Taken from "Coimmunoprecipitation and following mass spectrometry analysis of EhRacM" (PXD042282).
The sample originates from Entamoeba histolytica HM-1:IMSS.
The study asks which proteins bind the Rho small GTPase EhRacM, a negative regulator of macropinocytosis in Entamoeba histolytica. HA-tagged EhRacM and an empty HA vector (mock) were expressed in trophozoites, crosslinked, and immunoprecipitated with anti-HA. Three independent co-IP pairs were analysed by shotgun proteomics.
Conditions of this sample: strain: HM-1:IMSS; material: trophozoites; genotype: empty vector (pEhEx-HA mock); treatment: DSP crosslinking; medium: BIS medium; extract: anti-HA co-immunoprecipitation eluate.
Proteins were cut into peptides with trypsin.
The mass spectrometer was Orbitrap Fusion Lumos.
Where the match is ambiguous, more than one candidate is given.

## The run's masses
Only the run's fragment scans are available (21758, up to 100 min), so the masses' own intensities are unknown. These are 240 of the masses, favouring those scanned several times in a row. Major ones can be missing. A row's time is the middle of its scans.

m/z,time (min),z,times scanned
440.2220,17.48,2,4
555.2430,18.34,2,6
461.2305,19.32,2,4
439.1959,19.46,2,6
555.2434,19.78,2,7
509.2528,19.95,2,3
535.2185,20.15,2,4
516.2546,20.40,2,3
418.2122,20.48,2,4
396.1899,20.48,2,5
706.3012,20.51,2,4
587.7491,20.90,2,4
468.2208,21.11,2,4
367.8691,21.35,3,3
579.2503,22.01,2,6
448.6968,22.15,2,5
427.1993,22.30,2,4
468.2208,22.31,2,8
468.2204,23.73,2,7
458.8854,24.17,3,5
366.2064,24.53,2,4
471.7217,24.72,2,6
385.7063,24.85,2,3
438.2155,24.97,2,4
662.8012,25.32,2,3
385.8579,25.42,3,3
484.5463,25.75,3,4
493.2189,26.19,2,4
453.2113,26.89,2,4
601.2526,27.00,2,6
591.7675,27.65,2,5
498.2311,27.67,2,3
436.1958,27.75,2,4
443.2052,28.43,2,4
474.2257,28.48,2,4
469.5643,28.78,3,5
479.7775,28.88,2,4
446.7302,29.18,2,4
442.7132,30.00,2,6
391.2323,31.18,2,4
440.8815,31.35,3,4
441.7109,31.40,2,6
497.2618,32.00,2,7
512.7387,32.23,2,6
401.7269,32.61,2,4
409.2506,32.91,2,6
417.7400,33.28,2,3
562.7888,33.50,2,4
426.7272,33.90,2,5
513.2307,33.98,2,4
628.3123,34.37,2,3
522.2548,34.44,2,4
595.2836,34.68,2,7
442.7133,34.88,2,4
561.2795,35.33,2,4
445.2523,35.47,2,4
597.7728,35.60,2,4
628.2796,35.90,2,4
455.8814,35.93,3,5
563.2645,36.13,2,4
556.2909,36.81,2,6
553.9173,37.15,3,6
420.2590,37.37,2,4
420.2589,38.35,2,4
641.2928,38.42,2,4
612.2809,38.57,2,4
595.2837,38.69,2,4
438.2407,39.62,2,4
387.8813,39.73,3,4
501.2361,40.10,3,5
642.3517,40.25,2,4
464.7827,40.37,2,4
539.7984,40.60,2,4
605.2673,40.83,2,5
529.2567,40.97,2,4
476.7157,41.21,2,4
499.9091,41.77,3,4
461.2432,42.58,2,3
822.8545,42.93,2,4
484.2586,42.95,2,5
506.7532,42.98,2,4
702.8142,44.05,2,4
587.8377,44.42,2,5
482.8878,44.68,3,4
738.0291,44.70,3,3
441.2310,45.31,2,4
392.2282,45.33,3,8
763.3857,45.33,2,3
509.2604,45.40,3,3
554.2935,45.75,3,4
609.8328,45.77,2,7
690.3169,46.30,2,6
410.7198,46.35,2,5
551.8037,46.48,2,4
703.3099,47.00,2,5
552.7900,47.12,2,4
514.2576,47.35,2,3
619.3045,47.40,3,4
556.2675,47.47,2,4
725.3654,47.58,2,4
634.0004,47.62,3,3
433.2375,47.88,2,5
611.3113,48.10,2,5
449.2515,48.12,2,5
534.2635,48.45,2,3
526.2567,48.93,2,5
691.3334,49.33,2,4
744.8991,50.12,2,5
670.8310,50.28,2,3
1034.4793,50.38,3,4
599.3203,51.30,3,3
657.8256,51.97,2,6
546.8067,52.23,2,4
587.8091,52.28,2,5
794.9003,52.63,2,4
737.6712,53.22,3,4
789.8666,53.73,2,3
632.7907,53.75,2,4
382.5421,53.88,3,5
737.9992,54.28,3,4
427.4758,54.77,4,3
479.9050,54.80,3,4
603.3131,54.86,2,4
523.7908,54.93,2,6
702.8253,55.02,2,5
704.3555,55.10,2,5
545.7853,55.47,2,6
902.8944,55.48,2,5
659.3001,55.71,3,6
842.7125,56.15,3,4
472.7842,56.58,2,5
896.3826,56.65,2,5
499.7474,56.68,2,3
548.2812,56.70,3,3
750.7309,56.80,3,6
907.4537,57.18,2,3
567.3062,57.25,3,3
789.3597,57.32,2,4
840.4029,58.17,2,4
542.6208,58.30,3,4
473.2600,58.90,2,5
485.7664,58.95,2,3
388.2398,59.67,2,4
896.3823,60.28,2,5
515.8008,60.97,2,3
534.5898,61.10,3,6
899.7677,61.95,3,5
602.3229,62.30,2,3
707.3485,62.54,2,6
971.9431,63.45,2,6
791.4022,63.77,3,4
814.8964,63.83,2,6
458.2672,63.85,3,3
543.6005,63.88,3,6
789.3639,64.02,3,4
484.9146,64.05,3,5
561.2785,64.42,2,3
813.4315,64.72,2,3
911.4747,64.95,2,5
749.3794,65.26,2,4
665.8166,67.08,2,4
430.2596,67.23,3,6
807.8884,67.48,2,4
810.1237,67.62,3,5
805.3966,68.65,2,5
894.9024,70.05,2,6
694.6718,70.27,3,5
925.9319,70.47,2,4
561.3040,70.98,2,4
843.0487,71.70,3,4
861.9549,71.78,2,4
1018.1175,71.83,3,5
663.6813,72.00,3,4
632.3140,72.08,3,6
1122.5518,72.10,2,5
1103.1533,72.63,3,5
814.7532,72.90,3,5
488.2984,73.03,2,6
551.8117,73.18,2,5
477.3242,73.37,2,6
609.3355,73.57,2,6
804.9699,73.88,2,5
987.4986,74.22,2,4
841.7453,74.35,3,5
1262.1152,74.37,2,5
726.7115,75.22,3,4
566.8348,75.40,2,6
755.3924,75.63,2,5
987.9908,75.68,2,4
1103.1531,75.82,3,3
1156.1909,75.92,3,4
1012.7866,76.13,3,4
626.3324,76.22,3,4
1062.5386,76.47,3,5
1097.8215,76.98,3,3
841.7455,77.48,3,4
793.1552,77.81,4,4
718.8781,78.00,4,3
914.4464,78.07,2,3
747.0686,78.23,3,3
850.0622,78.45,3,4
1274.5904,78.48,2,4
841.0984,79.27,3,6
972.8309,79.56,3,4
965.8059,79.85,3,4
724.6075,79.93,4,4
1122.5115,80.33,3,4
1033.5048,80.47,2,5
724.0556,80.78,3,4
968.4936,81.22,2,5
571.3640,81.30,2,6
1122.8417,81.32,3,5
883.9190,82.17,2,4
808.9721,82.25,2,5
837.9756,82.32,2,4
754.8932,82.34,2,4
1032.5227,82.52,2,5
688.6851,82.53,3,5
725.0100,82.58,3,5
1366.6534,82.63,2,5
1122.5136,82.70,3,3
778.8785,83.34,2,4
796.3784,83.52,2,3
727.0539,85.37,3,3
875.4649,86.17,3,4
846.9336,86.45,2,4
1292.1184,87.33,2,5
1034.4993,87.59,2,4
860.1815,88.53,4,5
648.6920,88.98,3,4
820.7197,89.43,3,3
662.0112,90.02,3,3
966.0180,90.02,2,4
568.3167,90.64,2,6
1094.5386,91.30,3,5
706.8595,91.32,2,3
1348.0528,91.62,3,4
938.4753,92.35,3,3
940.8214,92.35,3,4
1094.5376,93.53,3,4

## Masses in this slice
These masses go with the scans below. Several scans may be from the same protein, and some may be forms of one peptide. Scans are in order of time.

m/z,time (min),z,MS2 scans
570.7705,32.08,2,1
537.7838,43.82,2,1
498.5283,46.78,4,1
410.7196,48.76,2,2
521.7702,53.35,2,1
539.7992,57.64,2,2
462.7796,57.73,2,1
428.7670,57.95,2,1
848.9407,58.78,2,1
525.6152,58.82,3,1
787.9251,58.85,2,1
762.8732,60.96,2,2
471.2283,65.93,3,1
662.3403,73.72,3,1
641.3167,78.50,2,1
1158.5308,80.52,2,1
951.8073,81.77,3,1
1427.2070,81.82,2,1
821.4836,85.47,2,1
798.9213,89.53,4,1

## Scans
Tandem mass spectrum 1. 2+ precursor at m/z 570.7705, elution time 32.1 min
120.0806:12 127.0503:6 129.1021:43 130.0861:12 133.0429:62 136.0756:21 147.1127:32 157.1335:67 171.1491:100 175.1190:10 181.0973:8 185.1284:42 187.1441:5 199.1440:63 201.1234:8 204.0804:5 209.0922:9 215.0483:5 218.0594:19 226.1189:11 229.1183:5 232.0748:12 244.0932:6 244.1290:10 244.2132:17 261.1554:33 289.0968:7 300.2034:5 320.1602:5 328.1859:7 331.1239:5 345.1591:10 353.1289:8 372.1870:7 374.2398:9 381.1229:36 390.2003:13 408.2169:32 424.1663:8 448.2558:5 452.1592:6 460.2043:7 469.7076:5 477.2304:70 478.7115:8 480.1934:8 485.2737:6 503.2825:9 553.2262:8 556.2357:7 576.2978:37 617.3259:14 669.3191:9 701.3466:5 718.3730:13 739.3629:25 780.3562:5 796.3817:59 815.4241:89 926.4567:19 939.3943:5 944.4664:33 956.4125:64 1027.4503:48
Proposed peptide: IAC(cam)GYVSENK
Match probability: 99%
Also possible: none found
Source protein: Uncharacterized protein (EHI_177500, C4LY53)
Fragment annotation:
- 147.1127: y1
- 261.1554: y2
- 390.2003: y3
- 477.2304: y4
- 576.2978: y5
- 739.3629: y6
- 796.3817: y7
- 956.4125: y8
- 478.7115: y8^2+
- 1027.4503: y9
- 185.1284: b2
- 345.1591: b3
- 129.1021: y1-H2O
- 130.0861: y1-NH3
- 244.1290: y2-NH3
- 372.1870: y3-H2O
- 460.2043: y4-NH3
- 939.3943: y8-NH3
- 469.7076: y8-H2O^2+
- 157.1335: a2
- 204.0804: int. AC(cam)-CO
- 218.0594: int. C(cam)G
- 232.0748: int. AC(cam)
- 244.0932: int. EN
- 289.0968: int. AC(cam)G
- 320.1602: int. GYV
- 331.1239: int. SEN
- 381.1229: int. C(cam)GY
- 452.1592: int. AC(cam)GY
- 480.1934: int. C(cam)GYV
- 133.0429: immonium C(cam)
- 136.0756: immonium Y

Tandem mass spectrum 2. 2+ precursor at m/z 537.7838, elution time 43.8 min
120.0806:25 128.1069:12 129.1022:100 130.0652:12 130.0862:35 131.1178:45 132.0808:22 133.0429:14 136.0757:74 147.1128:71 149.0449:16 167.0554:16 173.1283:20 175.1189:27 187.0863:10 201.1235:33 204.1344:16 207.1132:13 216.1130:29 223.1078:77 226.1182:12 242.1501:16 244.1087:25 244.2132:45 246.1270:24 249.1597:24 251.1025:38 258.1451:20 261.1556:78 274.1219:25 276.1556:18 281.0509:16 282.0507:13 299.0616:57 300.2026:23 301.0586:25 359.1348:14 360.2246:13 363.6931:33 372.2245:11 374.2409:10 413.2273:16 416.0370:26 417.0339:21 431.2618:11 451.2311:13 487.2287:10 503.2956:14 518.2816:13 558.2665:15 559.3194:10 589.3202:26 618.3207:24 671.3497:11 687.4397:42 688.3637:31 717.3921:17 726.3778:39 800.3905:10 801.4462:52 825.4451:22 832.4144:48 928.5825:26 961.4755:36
Proposed peptide: IC(cam)LEQNGLK
Match probability: 99%
Also possible: none found
Source protein: Leucine-rich repeat containing protein (EHI_177990, C4M553)
Fragment annotation:
- 147.1128: y1
- 431.2618: y4
- 559.3194: y5
- 688.3637: y6
- 801.4462: y7
- 961.4755: y8
- 274.1219: b2
- 129.1022: y1-H2O
- 130.0862: y1-NH3
- 246.1270: a2
- 133.0429: immonium C(cam)

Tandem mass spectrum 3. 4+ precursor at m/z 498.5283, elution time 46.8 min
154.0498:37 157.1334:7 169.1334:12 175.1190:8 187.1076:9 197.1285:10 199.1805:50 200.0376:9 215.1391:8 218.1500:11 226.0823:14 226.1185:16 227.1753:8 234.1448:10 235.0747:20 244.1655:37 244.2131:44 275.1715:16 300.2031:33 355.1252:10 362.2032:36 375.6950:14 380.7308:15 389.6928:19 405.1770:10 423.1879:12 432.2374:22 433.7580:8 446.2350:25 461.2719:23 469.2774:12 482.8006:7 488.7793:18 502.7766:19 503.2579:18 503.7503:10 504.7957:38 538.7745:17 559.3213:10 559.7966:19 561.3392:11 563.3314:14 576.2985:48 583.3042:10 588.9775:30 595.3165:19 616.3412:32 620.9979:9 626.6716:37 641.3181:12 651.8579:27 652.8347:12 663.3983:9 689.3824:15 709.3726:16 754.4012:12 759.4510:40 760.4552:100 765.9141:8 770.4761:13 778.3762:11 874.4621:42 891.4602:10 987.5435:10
Proposed peptide: IIQRPVC(cam)HLNAIDVSGAK
Match probability: 99%
Also possible: none found
Source protein: Leucine-rich repeat containing protein (EHI_177990, C4M553)
Fragment annotation:
- 218.1500: y2
- 275.1715: y3
- 362.2032: y4
- 461.2719: y5
- 576.2985: y6
- 689.3824: y7
- 874.4621: y9
- 987.5435: y10
- 588.9775: y16^3+
- 626.6716: y17^3+
- 227.1753: b2
- 502.7766: b8^2+
- 559.3213: b9^2+
- 616.3412: b10^2+
- 651.8579: b11^2+
- 765.9141: b13^2+
- 199.1805: a2

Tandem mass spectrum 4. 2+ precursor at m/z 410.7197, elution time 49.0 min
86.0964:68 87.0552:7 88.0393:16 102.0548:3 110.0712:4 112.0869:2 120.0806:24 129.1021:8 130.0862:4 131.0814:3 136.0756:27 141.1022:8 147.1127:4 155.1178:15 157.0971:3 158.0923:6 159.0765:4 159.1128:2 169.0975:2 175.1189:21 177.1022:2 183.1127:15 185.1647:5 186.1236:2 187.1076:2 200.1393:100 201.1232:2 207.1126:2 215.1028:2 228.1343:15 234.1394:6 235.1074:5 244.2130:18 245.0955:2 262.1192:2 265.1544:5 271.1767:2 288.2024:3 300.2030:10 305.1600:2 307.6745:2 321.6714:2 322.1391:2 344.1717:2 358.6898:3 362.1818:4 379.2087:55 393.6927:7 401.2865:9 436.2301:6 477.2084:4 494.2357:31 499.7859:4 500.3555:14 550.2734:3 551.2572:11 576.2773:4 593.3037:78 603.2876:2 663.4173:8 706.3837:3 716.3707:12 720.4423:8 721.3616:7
Proposed peptide: NIVDGFR
Match probability: 99%
Also possible: none found
Source protein: Leucine-rich repeat containing protein (EHI_177990, C4M553)
Fragment annotation:
- 175.1189: y1
- 379.2087: y3
- 494.2357: y4
- 593.3037: y5
- 706.3837: y6
- 228.1343: b2
- 158.0923: y1-NH3
- 305.1600: y2-NH3
- 362.1818: y3-NH3
- 477.2084: y4-NH3
- 576.2773: y5-NH3
- 87.0552: a1
- 200.1393: a2
- 187.1076: int. VD-CO
- 215.1028: int. VD
- 86.0964: immonium L/I
- 88.0393: immonium D
- 112.0869: immonium R-NH3
- 120.0806: immonium F
Probable co-eluting peptide: TGYVILR (2+), giving b2 159.0765, y2 288.2024, b3 322.1391, y3 401.2865, y4 500.3555, y5 663.4173, y6 720.4423

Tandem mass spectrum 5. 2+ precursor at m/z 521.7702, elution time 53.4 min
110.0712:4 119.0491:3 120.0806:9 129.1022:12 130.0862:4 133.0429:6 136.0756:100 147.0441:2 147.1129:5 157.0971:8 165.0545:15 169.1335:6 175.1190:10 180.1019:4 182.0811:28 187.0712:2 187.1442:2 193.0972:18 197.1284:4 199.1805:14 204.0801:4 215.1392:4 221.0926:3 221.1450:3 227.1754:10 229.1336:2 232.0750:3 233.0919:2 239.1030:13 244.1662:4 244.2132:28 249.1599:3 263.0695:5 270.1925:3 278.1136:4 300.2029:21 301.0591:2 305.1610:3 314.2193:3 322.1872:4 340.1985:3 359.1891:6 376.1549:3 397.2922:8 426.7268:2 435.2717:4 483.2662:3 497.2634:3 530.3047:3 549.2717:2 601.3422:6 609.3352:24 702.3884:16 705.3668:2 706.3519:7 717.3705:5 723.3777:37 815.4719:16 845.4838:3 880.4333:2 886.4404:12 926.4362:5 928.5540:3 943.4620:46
Proposed peptide: VGYNSSLFR
Match probability: 99%
Also possible: none found
Source protein: Leucine-rich repeat containing protein (EHI_177990, C4M553)
Fragment annotation:
- 175.1190: y1
- 322.1872: y2
- 435.2717: y3
- 609.3352: y5
- 723.3777: y6
- 886.4404: y7
- 943.4620: y8
- 157.0971: b2
- 305.1610: y2-NH3
- 705.3668: y6-H2O
- 706.3519: y6-NH3
- 926.4362: y8-NH3
- 129.1022: a2
- 193.0972: int. GY-CO
- 221.0926: int. GY
- 278.1136: int. YN
- 120.0806: immonium F
- 136.0756: immonium Y
Probable co-eluting peptide: ILITAIQNR (2+), giving b2 227.1754, y4 530.3047, y5 601.3422, y6 702.3884, y7 815.4719, y8 928.5540

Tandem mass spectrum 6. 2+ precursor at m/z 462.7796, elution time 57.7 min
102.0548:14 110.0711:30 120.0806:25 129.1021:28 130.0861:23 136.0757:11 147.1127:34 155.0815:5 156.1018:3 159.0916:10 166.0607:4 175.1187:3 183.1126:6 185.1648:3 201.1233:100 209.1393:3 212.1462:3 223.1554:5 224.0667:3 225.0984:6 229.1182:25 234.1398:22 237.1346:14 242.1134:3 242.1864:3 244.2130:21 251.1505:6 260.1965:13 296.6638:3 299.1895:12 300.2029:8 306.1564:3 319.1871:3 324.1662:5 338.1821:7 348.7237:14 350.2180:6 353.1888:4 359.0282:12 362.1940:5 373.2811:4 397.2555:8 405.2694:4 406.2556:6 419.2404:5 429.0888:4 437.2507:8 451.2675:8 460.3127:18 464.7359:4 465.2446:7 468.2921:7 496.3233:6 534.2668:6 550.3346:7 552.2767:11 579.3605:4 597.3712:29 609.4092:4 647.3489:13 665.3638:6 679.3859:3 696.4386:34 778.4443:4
Proposed peptide: DIVHSILK
Match probability: 99%
Also possible: none found
Source protein: Leucine-rich repeat containing protein (EHI_177990, C4M553)
Fragment annotation:
- 147.1127: y1
- 260.1965: y2
- 373.2811: y3
- 460.3127: y4
- 597.3712: y5
- 299.1895: y5^2+
- 696.4386: y6
- 348.7237: y6^2+
- 405.2694: y7^2+
- 229.1182: b2
- 465.2446: b4
- 552.2767: b5
- 665.3638: b6
- 778.4443: b7
- 129.1021: y1-H2O
- 130.0861: y1-NH3
- 242.1864: y2-H2O
- 579.3605: y5-H2O
- 534.2668: b5-H2O
- 647.3489: b6-H2O
- 201.1233: a2
- 437.2507: a4
- 209.1393: int. VH-CO
- 225.0984: int. HS
- 237.1346: int. VH
- 306.1564: int. VHS-H2O
- 324.1662: int. VHS
- 338.1821: int. HSI
- 350.2180: int. IVH
- 451.2675: int. HSIL
- 110.0711: immonium H

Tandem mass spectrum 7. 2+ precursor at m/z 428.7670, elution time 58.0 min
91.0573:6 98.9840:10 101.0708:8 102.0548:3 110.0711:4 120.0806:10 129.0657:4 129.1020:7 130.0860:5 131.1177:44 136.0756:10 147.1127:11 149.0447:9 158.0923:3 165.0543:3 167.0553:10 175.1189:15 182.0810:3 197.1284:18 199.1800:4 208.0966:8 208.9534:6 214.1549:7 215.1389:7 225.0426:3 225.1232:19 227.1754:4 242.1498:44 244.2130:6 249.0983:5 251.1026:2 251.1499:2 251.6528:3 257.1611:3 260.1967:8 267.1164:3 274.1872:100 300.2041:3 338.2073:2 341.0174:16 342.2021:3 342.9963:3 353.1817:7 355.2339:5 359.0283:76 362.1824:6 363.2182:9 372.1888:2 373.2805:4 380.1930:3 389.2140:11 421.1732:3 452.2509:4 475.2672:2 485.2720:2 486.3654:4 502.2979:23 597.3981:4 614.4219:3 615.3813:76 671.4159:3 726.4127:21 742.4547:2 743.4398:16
Proposed peptide: LQILDVR
Match probability: 99%
Also possible: none found
Source protein: Leucine-rich repeat containing protein (EHI_177990, C4M553)
Fragment annotation:
- 175.1189: y1
- 274.1872: y2
- 389.2140: y3
- 502.2979: y4
- 251.6528: y4^2+
- 615.3813: y5
- 743.4398: y6
- 242.1498: b2
- 355.2339: b3
- 158.0923: y1-NH3
- 257.1611: y2-NH3
- 372.1888: y3-NH3
- 485.2720: y4-NH3
- 726.4127: y6-NH3
- 363.2182: y6-H2O^2+
- 225.1232: b2-NH3
- 338.2073: b3-NH3
- 214.1549: a2
- 199.1800: int. IL-CO
- 227.1754: int. IL
- 342.2021: int. ILD
- 101.0708: immonium Q

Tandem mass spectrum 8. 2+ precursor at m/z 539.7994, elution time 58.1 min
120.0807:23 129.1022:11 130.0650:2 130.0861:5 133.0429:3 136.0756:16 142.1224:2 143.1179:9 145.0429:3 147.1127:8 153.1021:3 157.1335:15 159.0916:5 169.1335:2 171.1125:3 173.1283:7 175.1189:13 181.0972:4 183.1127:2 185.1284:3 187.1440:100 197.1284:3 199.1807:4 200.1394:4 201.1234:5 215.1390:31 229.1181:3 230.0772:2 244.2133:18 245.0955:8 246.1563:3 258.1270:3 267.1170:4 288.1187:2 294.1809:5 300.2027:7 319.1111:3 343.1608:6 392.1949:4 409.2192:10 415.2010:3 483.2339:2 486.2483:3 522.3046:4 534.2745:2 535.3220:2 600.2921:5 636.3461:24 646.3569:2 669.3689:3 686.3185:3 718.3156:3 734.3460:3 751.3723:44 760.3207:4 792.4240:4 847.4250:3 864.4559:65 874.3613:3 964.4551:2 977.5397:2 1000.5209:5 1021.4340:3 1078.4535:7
Proposed peptide: TLIDNIYAR
Match probability: 99%
Also possible: none found
Source protein: Ribosome biogenesis regulatory protein (EHI_098810, C4M883)
Fragment annotation:
- 175.1189: y1
- 246.1563: y2
- 409.2192: y3
- 522.3046: y4
- 636.3461: y5
- 751.3723: y6
- 864.4559: y7
- 977.5397: y8
- 215.1390: b2
- 392.1949: y3-NH3
- 734.3460: y6-NH3
- 847.4250: y7-NH3
- 197.1284: b2-H2O
- 187.1440: a2
- 201.1234: int. ID-CO
- 229.1181: int. ID
- 230.0772: int. DN
- 343.1608: int. IDN
- 136.0756: immonium Y

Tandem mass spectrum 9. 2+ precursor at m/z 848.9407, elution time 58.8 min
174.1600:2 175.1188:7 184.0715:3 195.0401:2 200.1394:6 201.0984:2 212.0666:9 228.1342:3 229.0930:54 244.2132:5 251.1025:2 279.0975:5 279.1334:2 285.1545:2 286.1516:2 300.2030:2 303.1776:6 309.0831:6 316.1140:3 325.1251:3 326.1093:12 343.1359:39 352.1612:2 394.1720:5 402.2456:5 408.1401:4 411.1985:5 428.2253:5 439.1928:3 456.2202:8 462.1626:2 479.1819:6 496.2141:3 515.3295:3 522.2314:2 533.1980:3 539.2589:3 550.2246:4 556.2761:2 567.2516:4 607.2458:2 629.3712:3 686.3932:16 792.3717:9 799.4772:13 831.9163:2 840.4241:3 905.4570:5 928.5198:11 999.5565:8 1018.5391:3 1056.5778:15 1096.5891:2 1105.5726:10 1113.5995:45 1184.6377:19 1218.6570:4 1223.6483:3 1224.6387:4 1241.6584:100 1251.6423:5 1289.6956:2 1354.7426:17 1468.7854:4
Proposed peptide: NNNIGAGGAELGNLVQR
Match probability: 99%
Also possible: none found
Source protein: Leucine-rich repeat containing protein (EHI_177990, C4M553)
Fragment annotation:
- 175.1188: y1
- 303.1776: y2
- 402.2456: y3
- 515.3295: y4
- 629.3712: y5
- 686.3932: y6
- 799.4772: y7
- 928.5198: y8
- 999.5565: y9
- 1056.5778: y10
- 1113.5995: y11
- 1184.6377: y12
- 1241.6584: y13
- 1354.7426: y14
- 1468.7854: y15
- 229.0930: b2
- 343.1359: b3
- 456.2202: b4
- 286.1516: y2-NH3
- 1223.6483: y13-H2O
- 1224.6387: y13-NH3
- 212.0666: b2-NH3
- 325.1251: b3-H2O
- 326.1093: b3-NH3
- 439.1928: b4-NH3
- 496.2141: b5-NH3
- 567.2516: b6-NH3
- 201.0984: a2
- 428.2253: a4
- 840.4241: precursor-NH3^2+
- 200.1394: int. NI-CO
- 228.1342: int. NI
- 285.1545: int. NIG

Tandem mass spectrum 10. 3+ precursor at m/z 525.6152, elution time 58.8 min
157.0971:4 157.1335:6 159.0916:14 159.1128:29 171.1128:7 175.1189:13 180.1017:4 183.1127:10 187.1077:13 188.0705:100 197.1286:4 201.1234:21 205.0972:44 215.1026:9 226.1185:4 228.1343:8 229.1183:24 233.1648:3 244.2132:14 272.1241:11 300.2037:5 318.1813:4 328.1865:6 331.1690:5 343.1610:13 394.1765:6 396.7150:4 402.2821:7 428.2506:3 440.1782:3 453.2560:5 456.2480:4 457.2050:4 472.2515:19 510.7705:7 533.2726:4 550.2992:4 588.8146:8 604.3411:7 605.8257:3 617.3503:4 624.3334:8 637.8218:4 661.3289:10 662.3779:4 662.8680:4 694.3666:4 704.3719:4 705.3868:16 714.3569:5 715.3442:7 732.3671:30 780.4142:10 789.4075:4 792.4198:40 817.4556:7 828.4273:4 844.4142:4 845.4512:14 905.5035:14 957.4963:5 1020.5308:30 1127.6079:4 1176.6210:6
Proposed peptide: LDVAGVDLSTSDVKR
Match probability: 90%
Also possible: none found
Source protein: Leucine-rich repeat containing protein (EHI_177990, C4M553)
Fragment annotation:
- 175.1189: y1
- 402.2821: y3
- 604.3411: y5
- 705.3868: y6
- 792.4198: y7
- 396.7150: y7^2+
- 905.5035: y8
- 453.2560: y8^2+
- 1020.5308: y9
- 510.7705: y9^2+
- 1176.6210: y11
- 588.8146: y11^2+
- 624.3334: y12^2+
- 229.1183: b2
- 328.1865: b3
- 456.2480: b5
- 201.1234: a2
- 428.2506: a5
- 228.1343: int. VAG
- 272.1241: int. GVD
- 343.1610: int. DVAG

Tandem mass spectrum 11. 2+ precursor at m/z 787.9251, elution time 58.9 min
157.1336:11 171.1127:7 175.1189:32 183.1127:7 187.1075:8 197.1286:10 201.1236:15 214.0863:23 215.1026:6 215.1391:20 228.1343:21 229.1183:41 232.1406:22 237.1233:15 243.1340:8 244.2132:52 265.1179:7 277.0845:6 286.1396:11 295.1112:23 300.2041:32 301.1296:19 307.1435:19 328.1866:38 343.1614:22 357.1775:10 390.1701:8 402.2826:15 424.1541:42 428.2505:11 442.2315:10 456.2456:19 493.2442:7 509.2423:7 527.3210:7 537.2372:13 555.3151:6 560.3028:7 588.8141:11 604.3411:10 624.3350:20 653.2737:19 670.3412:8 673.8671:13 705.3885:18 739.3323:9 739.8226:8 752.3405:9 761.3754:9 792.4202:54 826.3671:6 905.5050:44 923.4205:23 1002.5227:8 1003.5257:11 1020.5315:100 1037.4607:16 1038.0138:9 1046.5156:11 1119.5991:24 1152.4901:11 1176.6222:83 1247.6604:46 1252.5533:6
Same neutral mass as scan 10, in a different charge state and at about the same time. The peaks in common include scan 10's y5, y6, y7, y8, y9, y11, y11^2+ and y12^2+.
Proposed peptide: LDVAGVDLSTSDVKR
Match probability: 99%
Also possible: none found
Source protein: Leucine-rich repeat containing protein (EHI_177990, C4M553)
Fragment annotation:
- 175.1189: y1
- 402.2826: y3
- 604.3411: y5
- 705.3885: y6
- 792.4202: y7
- 905.5050: y8
- 1020.5315: y9
- 1119.5991: y10
- 560.3028: y10^2+
- 1176.6222: y11
- 588.8141: y11^2+
- 1247.6604: y12
- 624.3350: y12^2+
- 673.8671: y13^2+
- 229.1183: b2
- 328.1866: b3
- 456.2456: b5
- 555.3151: b6
- 670.3412: b7
- 1002.5227: y9-H2O
- 201.1236: a2
- 428.2505: a5
- 527.3210: a6
- 171.1127: int. VA
- 187.1075: int. DV-CO
- 215.1026: int. DV
- 228.1343: int. VAG
- 286.1396: int. DVA
- 343.1614: int. DVAG
- 1003.5257: y9-H2O 13C

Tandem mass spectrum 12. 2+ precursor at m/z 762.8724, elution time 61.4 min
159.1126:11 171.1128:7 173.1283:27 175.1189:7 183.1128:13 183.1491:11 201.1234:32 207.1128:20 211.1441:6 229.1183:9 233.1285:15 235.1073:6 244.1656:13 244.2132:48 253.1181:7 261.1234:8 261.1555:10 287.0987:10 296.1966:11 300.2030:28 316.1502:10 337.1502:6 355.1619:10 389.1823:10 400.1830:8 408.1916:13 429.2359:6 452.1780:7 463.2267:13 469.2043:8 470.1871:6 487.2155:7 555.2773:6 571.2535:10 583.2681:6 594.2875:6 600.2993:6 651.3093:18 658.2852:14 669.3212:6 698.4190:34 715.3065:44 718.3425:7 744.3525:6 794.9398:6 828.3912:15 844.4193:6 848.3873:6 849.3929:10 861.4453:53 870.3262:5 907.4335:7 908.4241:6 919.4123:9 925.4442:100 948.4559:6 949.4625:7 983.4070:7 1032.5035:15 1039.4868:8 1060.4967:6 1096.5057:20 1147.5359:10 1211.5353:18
Proposed peptide: LSLDGNPLGSYM(ox)NK
Match probability: 99%
Also possible: none found
Source protein: Leucine-rich repeat containing protein (EHI_177990, C4M553)
Fragment annotation:
- 261.1555: y2
- 408.1916: y3
- 571.2535: y4
- 658.2852: y5
- 715.3065: y6
- 828.3912: y7
- 925.4442: y8
- 463.2267: y8^2+
- 1039.4868: y9
- 1096.5057: y10
- 1211.5353: y11
- 201.1234: b2
- 429.2359: b4
- 600.2993: b6
- 594.2875: y5-CH4SO
- 651.3093: y6-CH4SO
- 861.4453: y8-CH4SO
- 907.4335: y8-H2O
- 908.4241: y8-NH3
- 1032.5035: y10-CH4SO
- 1147.5359: y11-CH4SO
- 183.1128: b2-H2O
- 296.1966: b3-H2O
- 583.2681: b6-NH3
- 173.1283: a2
- 171.1128: int. LG
- 183.1491: int. PL-CO
- 211.1441: int. PL
- 229.1183: int. LD
- 287.0987: int. DGN
- 316.1502: int. SLD
- 400.1830: int. LDGN

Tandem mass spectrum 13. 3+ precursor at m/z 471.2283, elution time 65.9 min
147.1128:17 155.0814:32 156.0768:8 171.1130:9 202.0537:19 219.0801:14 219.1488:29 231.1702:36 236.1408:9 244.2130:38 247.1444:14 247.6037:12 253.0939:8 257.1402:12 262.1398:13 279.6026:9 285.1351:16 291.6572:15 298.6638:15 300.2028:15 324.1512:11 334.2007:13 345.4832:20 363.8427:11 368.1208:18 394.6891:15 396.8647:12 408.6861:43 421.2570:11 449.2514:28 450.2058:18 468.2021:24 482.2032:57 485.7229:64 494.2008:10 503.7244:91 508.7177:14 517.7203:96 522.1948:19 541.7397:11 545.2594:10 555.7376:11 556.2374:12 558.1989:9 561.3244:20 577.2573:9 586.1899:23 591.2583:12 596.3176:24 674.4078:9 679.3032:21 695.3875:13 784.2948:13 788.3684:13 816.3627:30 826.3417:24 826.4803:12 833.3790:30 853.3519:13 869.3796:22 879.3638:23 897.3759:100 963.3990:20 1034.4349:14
Proposed peptide: AM(ox)DDHPTIHFVL
Match probability: 99%
Also possible: none found
Source protein: Leucine-rich repeat containing protein (EHI_177990, C4M553)
Fragment annotation:
- 231.1702: y2
- 826.4803: y7
- 219.0801: b2
- 586.1899: b5
- 784.2948: b7
- 897.3759: b8
- 1034.4349: b9
- 517.7203: b9^2+
- 591.2583: b10^2+
- 155.0814: b2-CH4SO
- 522.1948: b5-CH4SO
- 833.3790: b8-CH4SO
- 879.3638: b8-H2O
- 508.7177: b9-H2O^2+
- 558.1989: a5
- 869.3796: a8
- 368.1208: int. DDH
- 449.2514: int. HPTI
- 596.3176: int. PTIHF
- 695.3875: int. PTIHFV

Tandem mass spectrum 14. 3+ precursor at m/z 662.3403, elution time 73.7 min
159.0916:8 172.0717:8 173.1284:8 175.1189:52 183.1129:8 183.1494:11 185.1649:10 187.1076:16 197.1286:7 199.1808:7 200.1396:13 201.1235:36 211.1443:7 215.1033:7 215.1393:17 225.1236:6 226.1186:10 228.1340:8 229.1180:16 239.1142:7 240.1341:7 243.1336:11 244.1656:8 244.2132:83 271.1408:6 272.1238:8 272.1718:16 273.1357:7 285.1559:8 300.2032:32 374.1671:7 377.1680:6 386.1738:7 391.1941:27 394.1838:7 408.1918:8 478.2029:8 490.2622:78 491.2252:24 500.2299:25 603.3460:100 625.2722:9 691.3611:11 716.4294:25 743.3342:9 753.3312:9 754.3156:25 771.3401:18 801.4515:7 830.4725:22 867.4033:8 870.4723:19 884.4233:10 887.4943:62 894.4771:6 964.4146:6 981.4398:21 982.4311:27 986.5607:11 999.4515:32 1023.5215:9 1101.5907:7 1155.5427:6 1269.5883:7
Proposed peptide: QQHTFELDVGNLLVTDR
Match probability: 99%
Also possible: none found
Source protein: Ribosome biogenesis regulatory protein (EHI_098810, C4M883)
Fragment annotation:
- 175.1189: y1
- 391.1941: y3
- 490.2622: y4
- 603.3460: y5
- 716.4294: y6
- 830.4725: y7
- 887.4943: y8
- 986.5607: y9
- 1101.5907: y10
- 394.1838: b3
- 771.3401: b6
- 386.1738: b6^2+
- 884.4233: b7
- 999.4515: b8
- 500.2299: b8^2+
- 1155.5427: b10
- 1269.5883: b11
- 374.1671: y3-NH3
- 870.4723: y8-NH3
- 239.1142: b2-H2O
- 478.2029: b4-NH3
- 625.2722: b5-NH3
- 753.3312: b6-H2O
- 754.3156: b6-NH3
- 377.1680: b6-H2O^2+
- 867.4033: b7-NH3
- 981.4398: b8-H2O
- 982.4311: b8-NH3
- 491.2252: b8-H2O^2+
- 172.0717: int. GN
- 173.1284: int. VT-CO
- 183.1129: int. VT-H2O
- 187.1076: int. DV-CO
- 200.1396: int. NL-CO
- 201.1235: int. VT
- 215.1033: int. DV
- 215.1393: int. EL-CO
- 225.1236: int. EL-H2O
- 228.1340: int. NL
- 229.1180: int. LD
- 243.1336: int. EL
- 271.1408: int. VGN
- 272.1238: int. DVG
- 285.1559: int. GNL

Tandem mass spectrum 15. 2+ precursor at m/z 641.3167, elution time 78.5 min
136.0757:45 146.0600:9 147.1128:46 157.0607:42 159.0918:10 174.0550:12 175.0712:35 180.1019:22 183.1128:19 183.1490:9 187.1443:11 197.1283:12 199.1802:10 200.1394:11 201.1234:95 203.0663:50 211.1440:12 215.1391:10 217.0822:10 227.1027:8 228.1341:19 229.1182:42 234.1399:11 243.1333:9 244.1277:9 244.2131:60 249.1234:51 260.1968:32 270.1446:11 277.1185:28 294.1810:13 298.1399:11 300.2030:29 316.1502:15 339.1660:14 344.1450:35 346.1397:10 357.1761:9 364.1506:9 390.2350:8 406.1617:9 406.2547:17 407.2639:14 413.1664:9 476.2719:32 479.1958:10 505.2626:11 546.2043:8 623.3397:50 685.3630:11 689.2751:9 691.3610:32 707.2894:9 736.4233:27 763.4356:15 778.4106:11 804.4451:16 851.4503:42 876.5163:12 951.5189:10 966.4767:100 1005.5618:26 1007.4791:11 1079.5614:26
Proposed peptide: SDIDDIFSELK
Match probability: 99%
Also possible: none found
Source protein: DUF1764 domain-containing protein (EHI_170130, C4M1D5)
Fragment annotation:
- 147.1128: y1
- 260.1968: y2
- 476.2719: y4
- 623.3397: y5
- 736.4233: y6
- 851.4503: y7
- 966.4767: y8
- 1079.5614: y9
- 203.0663: b2
- 316.1502: b3
- 546.2043: b5
- 298.1399: b3-H2O
- 413.1664: b4-H2O
- 175.0712: a2
- 344.1450: int. DID
- 346.1397: int. FSE-H2O
- 364.1506: int. FSE
Probable co-eluting peptide: FEELNLELFK (2+), giving b2 277.1185, y2 294.1810, b3 406.1617, y3 407.2639, y6 763.4356, y7 876.5163, y8 1005.5618

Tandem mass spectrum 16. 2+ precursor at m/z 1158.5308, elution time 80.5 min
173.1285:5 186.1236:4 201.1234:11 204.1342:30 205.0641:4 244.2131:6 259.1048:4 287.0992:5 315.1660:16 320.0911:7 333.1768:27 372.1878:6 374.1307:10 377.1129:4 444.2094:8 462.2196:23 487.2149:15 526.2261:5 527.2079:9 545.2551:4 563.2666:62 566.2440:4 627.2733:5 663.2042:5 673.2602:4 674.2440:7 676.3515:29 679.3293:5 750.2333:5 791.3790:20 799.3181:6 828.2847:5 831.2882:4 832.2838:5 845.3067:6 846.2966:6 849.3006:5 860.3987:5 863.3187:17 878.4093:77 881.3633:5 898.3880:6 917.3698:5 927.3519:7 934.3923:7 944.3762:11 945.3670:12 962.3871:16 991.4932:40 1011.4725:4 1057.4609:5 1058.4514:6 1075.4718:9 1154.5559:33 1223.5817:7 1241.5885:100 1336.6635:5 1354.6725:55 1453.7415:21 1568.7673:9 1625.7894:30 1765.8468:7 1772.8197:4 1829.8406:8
Proposed peptide: LSGNDGM(ox)GDVISYISDITEEGK
Match probability: 99%
Also possible: none found
Source protein: Leucine-rich repeat containing protein (EHI_177990, C4M553)
Fragment annotation:
- 204.1342: y2
- 333.1768: y3
- 462.2196: y4
- 563.2666: y5
- 676.3515: y6
- 791.3790: y7
- 878.4093: y8
- 991.4932: y9
- 1154.5559: y10
- 1241.5885: y11
- 1354.6725: y12
- 1453.7415: y13
- 1568.7673: y14
- 1625.7894: y15
- 1772.8197: y16
- 1829.8406: y17
- 201.1234: b2
- 372.1878: b4
- 487.2149: b5
- 863.3187: b9
- 962.3871: b10
- 1075.4718: b11
- 186.1236: y2-H2O
- 315.1660: y3-H2O
- 444.2094: y4-H2O
- 545.2551: y5-H2O
- 860.3987: y8-H2O
- 1223.5817: y11-H2O
- 1336.6635: y12-H2O
- 1765.8468: y17-CH4SO
- 526.2261: b6-H2O
- 527.2079: b6-NH3
- 627.2733: b7-CH4SO
- 673.2602: b7-H2O
- 674.2440: b7-NH3
- 799.3181: b9-CH4SO
- 845.3067: b9-H2O
- 846.2966: b9-NH3
- 898.3880: b10-CH4SO
- 944.3762: b10-H2O
- 945.3670: b10-NH3
- 1011.4725: b11-CH4SO
- 1057.4609: b11-H2O
- 1058.4514: b11-NH3
- 173.1285: a2
- 934.3923: a10
- 205.0641: int. GM(ox)
- 259.1048: int. SGN
- 287.0992: int. GND
- 320.0911: int. DGM(ox)
- 374.1307: int. SGND
- 377.1129: int. DGM(ox)G

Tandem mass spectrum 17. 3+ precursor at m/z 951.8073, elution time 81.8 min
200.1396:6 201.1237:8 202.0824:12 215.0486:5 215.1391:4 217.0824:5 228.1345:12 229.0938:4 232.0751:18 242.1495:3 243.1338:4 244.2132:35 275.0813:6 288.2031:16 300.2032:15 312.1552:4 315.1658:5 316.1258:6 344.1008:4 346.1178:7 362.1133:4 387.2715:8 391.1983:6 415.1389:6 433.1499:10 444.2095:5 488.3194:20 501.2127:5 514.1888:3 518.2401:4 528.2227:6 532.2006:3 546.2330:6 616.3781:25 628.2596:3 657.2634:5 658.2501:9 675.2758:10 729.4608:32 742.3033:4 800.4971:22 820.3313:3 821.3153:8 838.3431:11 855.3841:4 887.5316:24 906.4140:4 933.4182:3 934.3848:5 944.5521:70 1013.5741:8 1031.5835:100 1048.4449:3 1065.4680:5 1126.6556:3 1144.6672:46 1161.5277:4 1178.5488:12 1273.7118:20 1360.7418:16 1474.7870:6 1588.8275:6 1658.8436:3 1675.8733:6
Proposed peptide: AC(cam)NSLEYLNLSNNSELSGSALQTVLR
Match probability: 99%
Also possible: none found
Source protein: Leucine-rich repeat containing protein (EHI_177990, C4M553)
Fragment annotation:
- 288.2031: y2
- 387.2715: y3
- 488.3194: y4
- 616.3781: y5
- 729.4608: y6
- 800.4971: y7
- 887.5316: y8
- 944.5521: y9
- 1031.5835: y10
- 1144.6672: y11
- 1273.7118: y12
- 1360.7418: y13
- 1474.7870: y14
- 1588.8275: y15
- 1675.8733: y16
- 232.0751: b2
- 346.1178: b3
- 433.1499: b4
- 546.2330: b5
- 675.2758: b6
- 838.3431: b7
- 1065.4680: b9
- 1178.5488: b10
- 1013.5741: y10-H2O
- 1126.6556: y11-H2O
- 1658.8436: y16-NH3
- 415.1389: b4-H2O
- 528.2227: b5-H2O
- 657.2634: b6-H2O
- 658.2501: b6-NH3
- 820.3313: b7-H2O
- 821.3153: b7-NH3
- 933.4182: b8-H2O
- 1048.4449: b9-NH3
- 1161.5277: b10-NH3
- 518.2401: a5
- 200.1396: int. LN-CO
- 201.1237: int. SL
- 202.0824: int. NS
- 215.1391: int. LE-CO
- 217.0824: int. SE
- 228.1345: int. LN
- 229.0938: int. NN
- 242.1495: int. LQ
- 243.1338: int. LE
- 275.0813: int. C(cam)N
- 315.1658: int. NSL
- 316.1258: int. SNN
- 344.1008: int. C(cam)NS-H2O
- 362.1133: int. C(cam)NS
- 391.1983: int. YLN
- 444.2095: int. NSLE

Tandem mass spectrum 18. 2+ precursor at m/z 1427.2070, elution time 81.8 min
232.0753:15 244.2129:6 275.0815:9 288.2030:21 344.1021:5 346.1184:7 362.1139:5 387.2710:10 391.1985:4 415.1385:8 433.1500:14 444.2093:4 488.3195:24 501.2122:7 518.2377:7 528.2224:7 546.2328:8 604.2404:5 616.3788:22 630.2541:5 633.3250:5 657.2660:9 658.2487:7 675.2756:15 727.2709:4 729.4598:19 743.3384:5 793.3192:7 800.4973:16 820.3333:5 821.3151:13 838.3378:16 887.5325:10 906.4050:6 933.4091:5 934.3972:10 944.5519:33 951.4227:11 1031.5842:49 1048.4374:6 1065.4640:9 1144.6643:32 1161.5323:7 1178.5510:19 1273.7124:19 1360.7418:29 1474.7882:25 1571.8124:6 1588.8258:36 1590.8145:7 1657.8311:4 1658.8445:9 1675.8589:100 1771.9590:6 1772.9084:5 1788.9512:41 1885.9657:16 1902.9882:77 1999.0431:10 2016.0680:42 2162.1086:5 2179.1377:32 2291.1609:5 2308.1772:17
The same neutral mass as scan 17, in a different charge state and at about the same time. The peaks in common include scan 17's y9, y10, y11, y12, y13, y14, y15 and y16.
Proposed peptide: AC(cam)NSLEYLNLSNNSELSGSALQTVLR
Match probability: 99%
Also possible: none found
Source protein: Leucine-rich repeat containing protein (EHI_177990, C4M553)
Fragment annotation:
- 288.2030: y2
- 387.2710: y3
- 488.3195: y4
- 616.3788: y5
- 729.4598: y6
- 800.4973: y7
- 887.5325: y8
- 944.5519: y9
- 1031.5842: y10
- 1144.6643: y11
- 1273.7124: y12
- 1360.7418: y13
- 1474.7882: y14
- 1588.8258: y15
- 1675.8589: y16
- 1788.9512: y17
- 1902.9882: y18
- 2016.0680: y19
- 2179.1377: y20
- 2308.1772: y21
- 232.0753: b2
- 346.1184: b3
- 433.1500: b4
- 546.2328: b5
- 675.2756: b6
- 838.3378: b7
- 951.4227: b8
- 1065.4640: b9
- 1178.5510: b10
- 1571.8124: y15-NH3
- 1658.8445: y16-NH3
- 1885.9657: y18-NH3
- 1999.0431: y19-NH3
- 2162.1086: y20-NH3
- 2291.1609: y21-NH3
- 415.1385: b4-H2O
- 528.2224: b5-H2O
- 657.2660: b6-H2O
- 658.2487: b6-NH3
- 820.3333: b7-H2O
- 821.3151: b7-NH3
- 933.4091: b8-H2O
- 934.3972: b8-NH3
- 1048.4374: b9-NH3
- 1161.5323: b10-NH3
- 518.2377: a5
- 275.0815: int. C(cam)N
- 344.1021: int. C(cam)NS-H2O
- 362.1139: int. C(cam)NS
- 391.1985: int. YLN
- 444.2093: int. NSLE

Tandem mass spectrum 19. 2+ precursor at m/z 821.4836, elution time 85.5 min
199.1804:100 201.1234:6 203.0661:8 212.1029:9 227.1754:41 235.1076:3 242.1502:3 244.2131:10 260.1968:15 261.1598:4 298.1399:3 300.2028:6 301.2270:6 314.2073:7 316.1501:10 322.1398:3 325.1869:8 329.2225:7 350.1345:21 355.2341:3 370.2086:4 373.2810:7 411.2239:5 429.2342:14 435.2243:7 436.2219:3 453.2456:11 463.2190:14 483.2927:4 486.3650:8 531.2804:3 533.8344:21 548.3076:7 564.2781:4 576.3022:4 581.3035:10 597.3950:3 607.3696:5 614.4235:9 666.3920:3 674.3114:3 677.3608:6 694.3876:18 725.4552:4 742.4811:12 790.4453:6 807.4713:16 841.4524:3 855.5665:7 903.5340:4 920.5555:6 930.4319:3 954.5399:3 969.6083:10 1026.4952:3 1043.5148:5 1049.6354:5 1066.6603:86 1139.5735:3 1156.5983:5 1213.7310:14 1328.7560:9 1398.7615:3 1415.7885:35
Proposed peptide: LISDFPNLQQLIIK
Match probability: 99%
Also possible: none found
Source protein: Leucine-rich repeat containing protein (EHI_177990, C4M553)
Fragment annotation:
- 260.1968: y2
- 373.2810: y3
- 486.3650: y4
- 614.4235: y5
- 742.4811: y6
- 855.5665: y7
- 969.6083: y8
- 1066.6603: y9
- 533.8344: y9^2+
- 1213.7310: y10
- 607.3696: y10^2+
- 1328.7560: y11
- 1415.7885: y12
- 227.1754: b2
- 314.2073: b3
- 429.2342: b4
- 576.3022: b5
- 1156.5983: b10
- 597.3950: y5-NH3
- 725.4552: y6-NH3
- 1049.6354: y9-NH3
- 1398.7615: y12-NH3
- 411.2239: b4-H2O
- 1139.5735: b10-NH3
- 199.1804: a2
- 548.3076: a5
- 201.1234: int. IS
- 203.0661: int. SD
- 212.1029: int. PN
- 242.1502: int. LQ
- 298.1399: int. ISD-H2O
- 316.1501: int. ISD
- 325.1869: int. PNL
- 350.1345: int. SDF
- 355.2341: int. QLI
- 370.2086: int. LQQ
- 453.2456: int. PNLQ
- 463.2190: int. ISDF
- 483.2927: int. LQQL
- 581.3035: int. PNLQQ
- 694.3876: int. PNLQQL

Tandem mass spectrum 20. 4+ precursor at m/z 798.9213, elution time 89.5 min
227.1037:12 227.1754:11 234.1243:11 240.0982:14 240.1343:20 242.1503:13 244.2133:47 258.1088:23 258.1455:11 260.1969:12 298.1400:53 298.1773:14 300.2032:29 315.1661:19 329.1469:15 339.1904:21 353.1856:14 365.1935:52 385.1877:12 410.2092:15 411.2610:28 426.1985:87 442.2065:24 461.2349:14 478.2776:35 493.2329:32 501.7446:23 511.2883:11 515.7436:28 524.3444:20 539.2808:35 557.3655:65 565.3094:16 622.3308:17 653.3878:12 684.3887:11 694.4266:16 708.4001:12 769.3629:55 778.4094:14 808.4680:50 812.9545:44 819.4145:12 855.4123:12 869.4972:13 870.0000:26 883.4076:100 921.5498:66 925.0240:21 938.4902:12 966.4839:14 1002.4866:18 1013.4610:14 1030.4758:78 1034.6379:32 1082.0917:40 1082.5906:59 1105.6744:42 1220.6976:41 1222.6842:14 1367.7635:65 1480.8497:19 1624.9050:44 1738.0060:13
Proposed peptide: NLHISGM(ox)NFPAEQIGSIFDAIINHPSLIK
Match probability: 99%
Also possible: none found
Source protein: Leucine-rich repeat containing protein (EHI_177990, C4M553)
Fragment annotation:
- 260.1969: y2
- 557.3655: y5
- 694.4266: y6
- 808.4680: y7
- 921.5498: y8
- 1034.6379: y9
- 1105.6744: y10
- 1220.6976: y11
- 1367.7635: y12
- 684.3887: y12^2+
- 1480.8497: y13
- 1624.9050: y15
- 812.9545: y15^2+
- 1738.0060: y16
- 869.4972: y16^2+
- 1082.0917: y20^2+
- 365.1935: b3
- 478.2776: b4
- 565.3094: b5
- 622.3308: b6
- 769.3629: b7
- 385.1877: b7^2+
- 883.4076: b8
- 442.2065: b8^2+
- 1030.4758: b9
- 515.7436: b9^2+
- 925.0240: y17-NH3^2+
- 819.4145: b8-CH4SO
- 966.4839: b9-CH4SO
- 1013.4610: b9-NH3
- 855.4123: a8
- 1002.4866: a9
- 227.1754: int. II
- 240.0982: int. EQ-H2O
- 240.1343: int. ISG-H2O
- 242.1503: int. QI
- 258.1088: int. EQ
- 258.1455: int. ISG
- 298.1400: int. PAE
- 298.1773: int. PSL
- 329.1469: int. AEQ
- 411.2610: int. PSLI
- 426.1985: int. PAEQ
- 539.2808: int. PAEQI
- 870.0000: y16^2+ 13C
- 1082.5906: y20^2+ 13C

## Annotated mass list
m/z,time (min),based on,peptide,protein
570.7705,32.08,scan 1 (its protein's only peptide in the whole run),IAC(cam)GYVSENK,Uncharacterized protein (C4LY53) (rests on one peptide)
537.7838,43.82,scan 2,IC(cam)LEQNGLK,Leucine-rich repeat containing protein (C4M553)
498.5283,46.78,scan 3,IIQRPVC(cam)HLNAIDVSGAK,Leucine-rich repeat containing protein (C4M553)
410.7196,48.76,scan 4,NIVDGFR,Leucine-rich repeat containing protein (C4M553)
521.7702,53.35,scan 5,VGYNSSLFR,Leucine-rich repeat containing protein (C4M553)
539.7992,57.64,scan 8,TLIDNIYAR,Ribosome biogenesis regulatory protein (C4M883)
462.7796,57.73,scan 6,DIVHSILK,Leucine-rich repeat containing protein (C4M553)
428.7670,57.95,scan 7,LQILDVR,Leucine-rich repeat containing protein (C4M553)
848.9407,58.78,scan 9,NNNIGAGGAELGNLVQR,Leucine-rich repeat containing protein (C4M553)
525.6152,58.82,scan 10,LDVAGVDLSTSDVKR,Leucine-rich repeat containing protein (C4M553)
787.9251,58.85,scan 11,LDVAGVDLSTSDVKR,Leucine-rich repeat containing protein (C4M553)
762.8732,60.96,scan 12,LSLDGNPLGSYM(ox)NK,Leucine-rich repeat containing protein (C4M553)
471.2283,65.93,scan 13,AM(ox)DDHPTIHFVL,Leucine-rich repeat containing protein (C4M553)
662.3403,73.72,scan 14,QQHTFELDVGNLLVTDR,Ribosome biogenesis regulatory protein (C4M883)
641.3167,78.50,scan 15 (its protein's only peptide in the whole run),SDIDDIFSELK,DUF1764 domain-containing protein (C4M1D5) (rests on one peptide)
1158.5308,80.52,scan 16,LSGNDGM(ox)GDVISYISDITEEGK,Leucine-rich repeat containing protein (C4M553)
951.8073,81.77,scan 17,AC(cam)NSLEYLNLSNNSELSGSALQTVLR,Leucine-rich repeat containing protein (C4M553)
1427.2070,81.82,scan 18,AC(cam)NSLEYLNLSNNSELSGSALQTVLR,Leucine-rich repeat containing protein (C4M553)
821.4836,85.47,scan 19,LISDFPNLQQLIIK,Leucine-rich repeat containing protein (C4M553)
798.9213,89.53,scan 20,NLHISGM(ox)NFPAEQIGSIFDAIINHPSLIK,Leucine-rich repeat containing protein (C4M553)

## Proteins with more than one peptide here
- Scans 2, 3, 4, 5, 6, 7, 9, 10, 11, 12, 13, 16, 17, 18, 19 and 20: 14 peptides of Leucine-rich repeat containing protein (EHI_177990, C4M553). These scans cover residues 496-528, 556-586, 590-596, 603-610, 623-644, 654-668, 672-689, 744-752, 771-813, 857-865 and 872-883 of its 883 residues.
- Scans 8 and 14: 2 peptides of Ribosome biogenesis regulatory protein (EHI_098810, C4M883). These scans cover residues 6-22 and 48-56 of its 258 residues.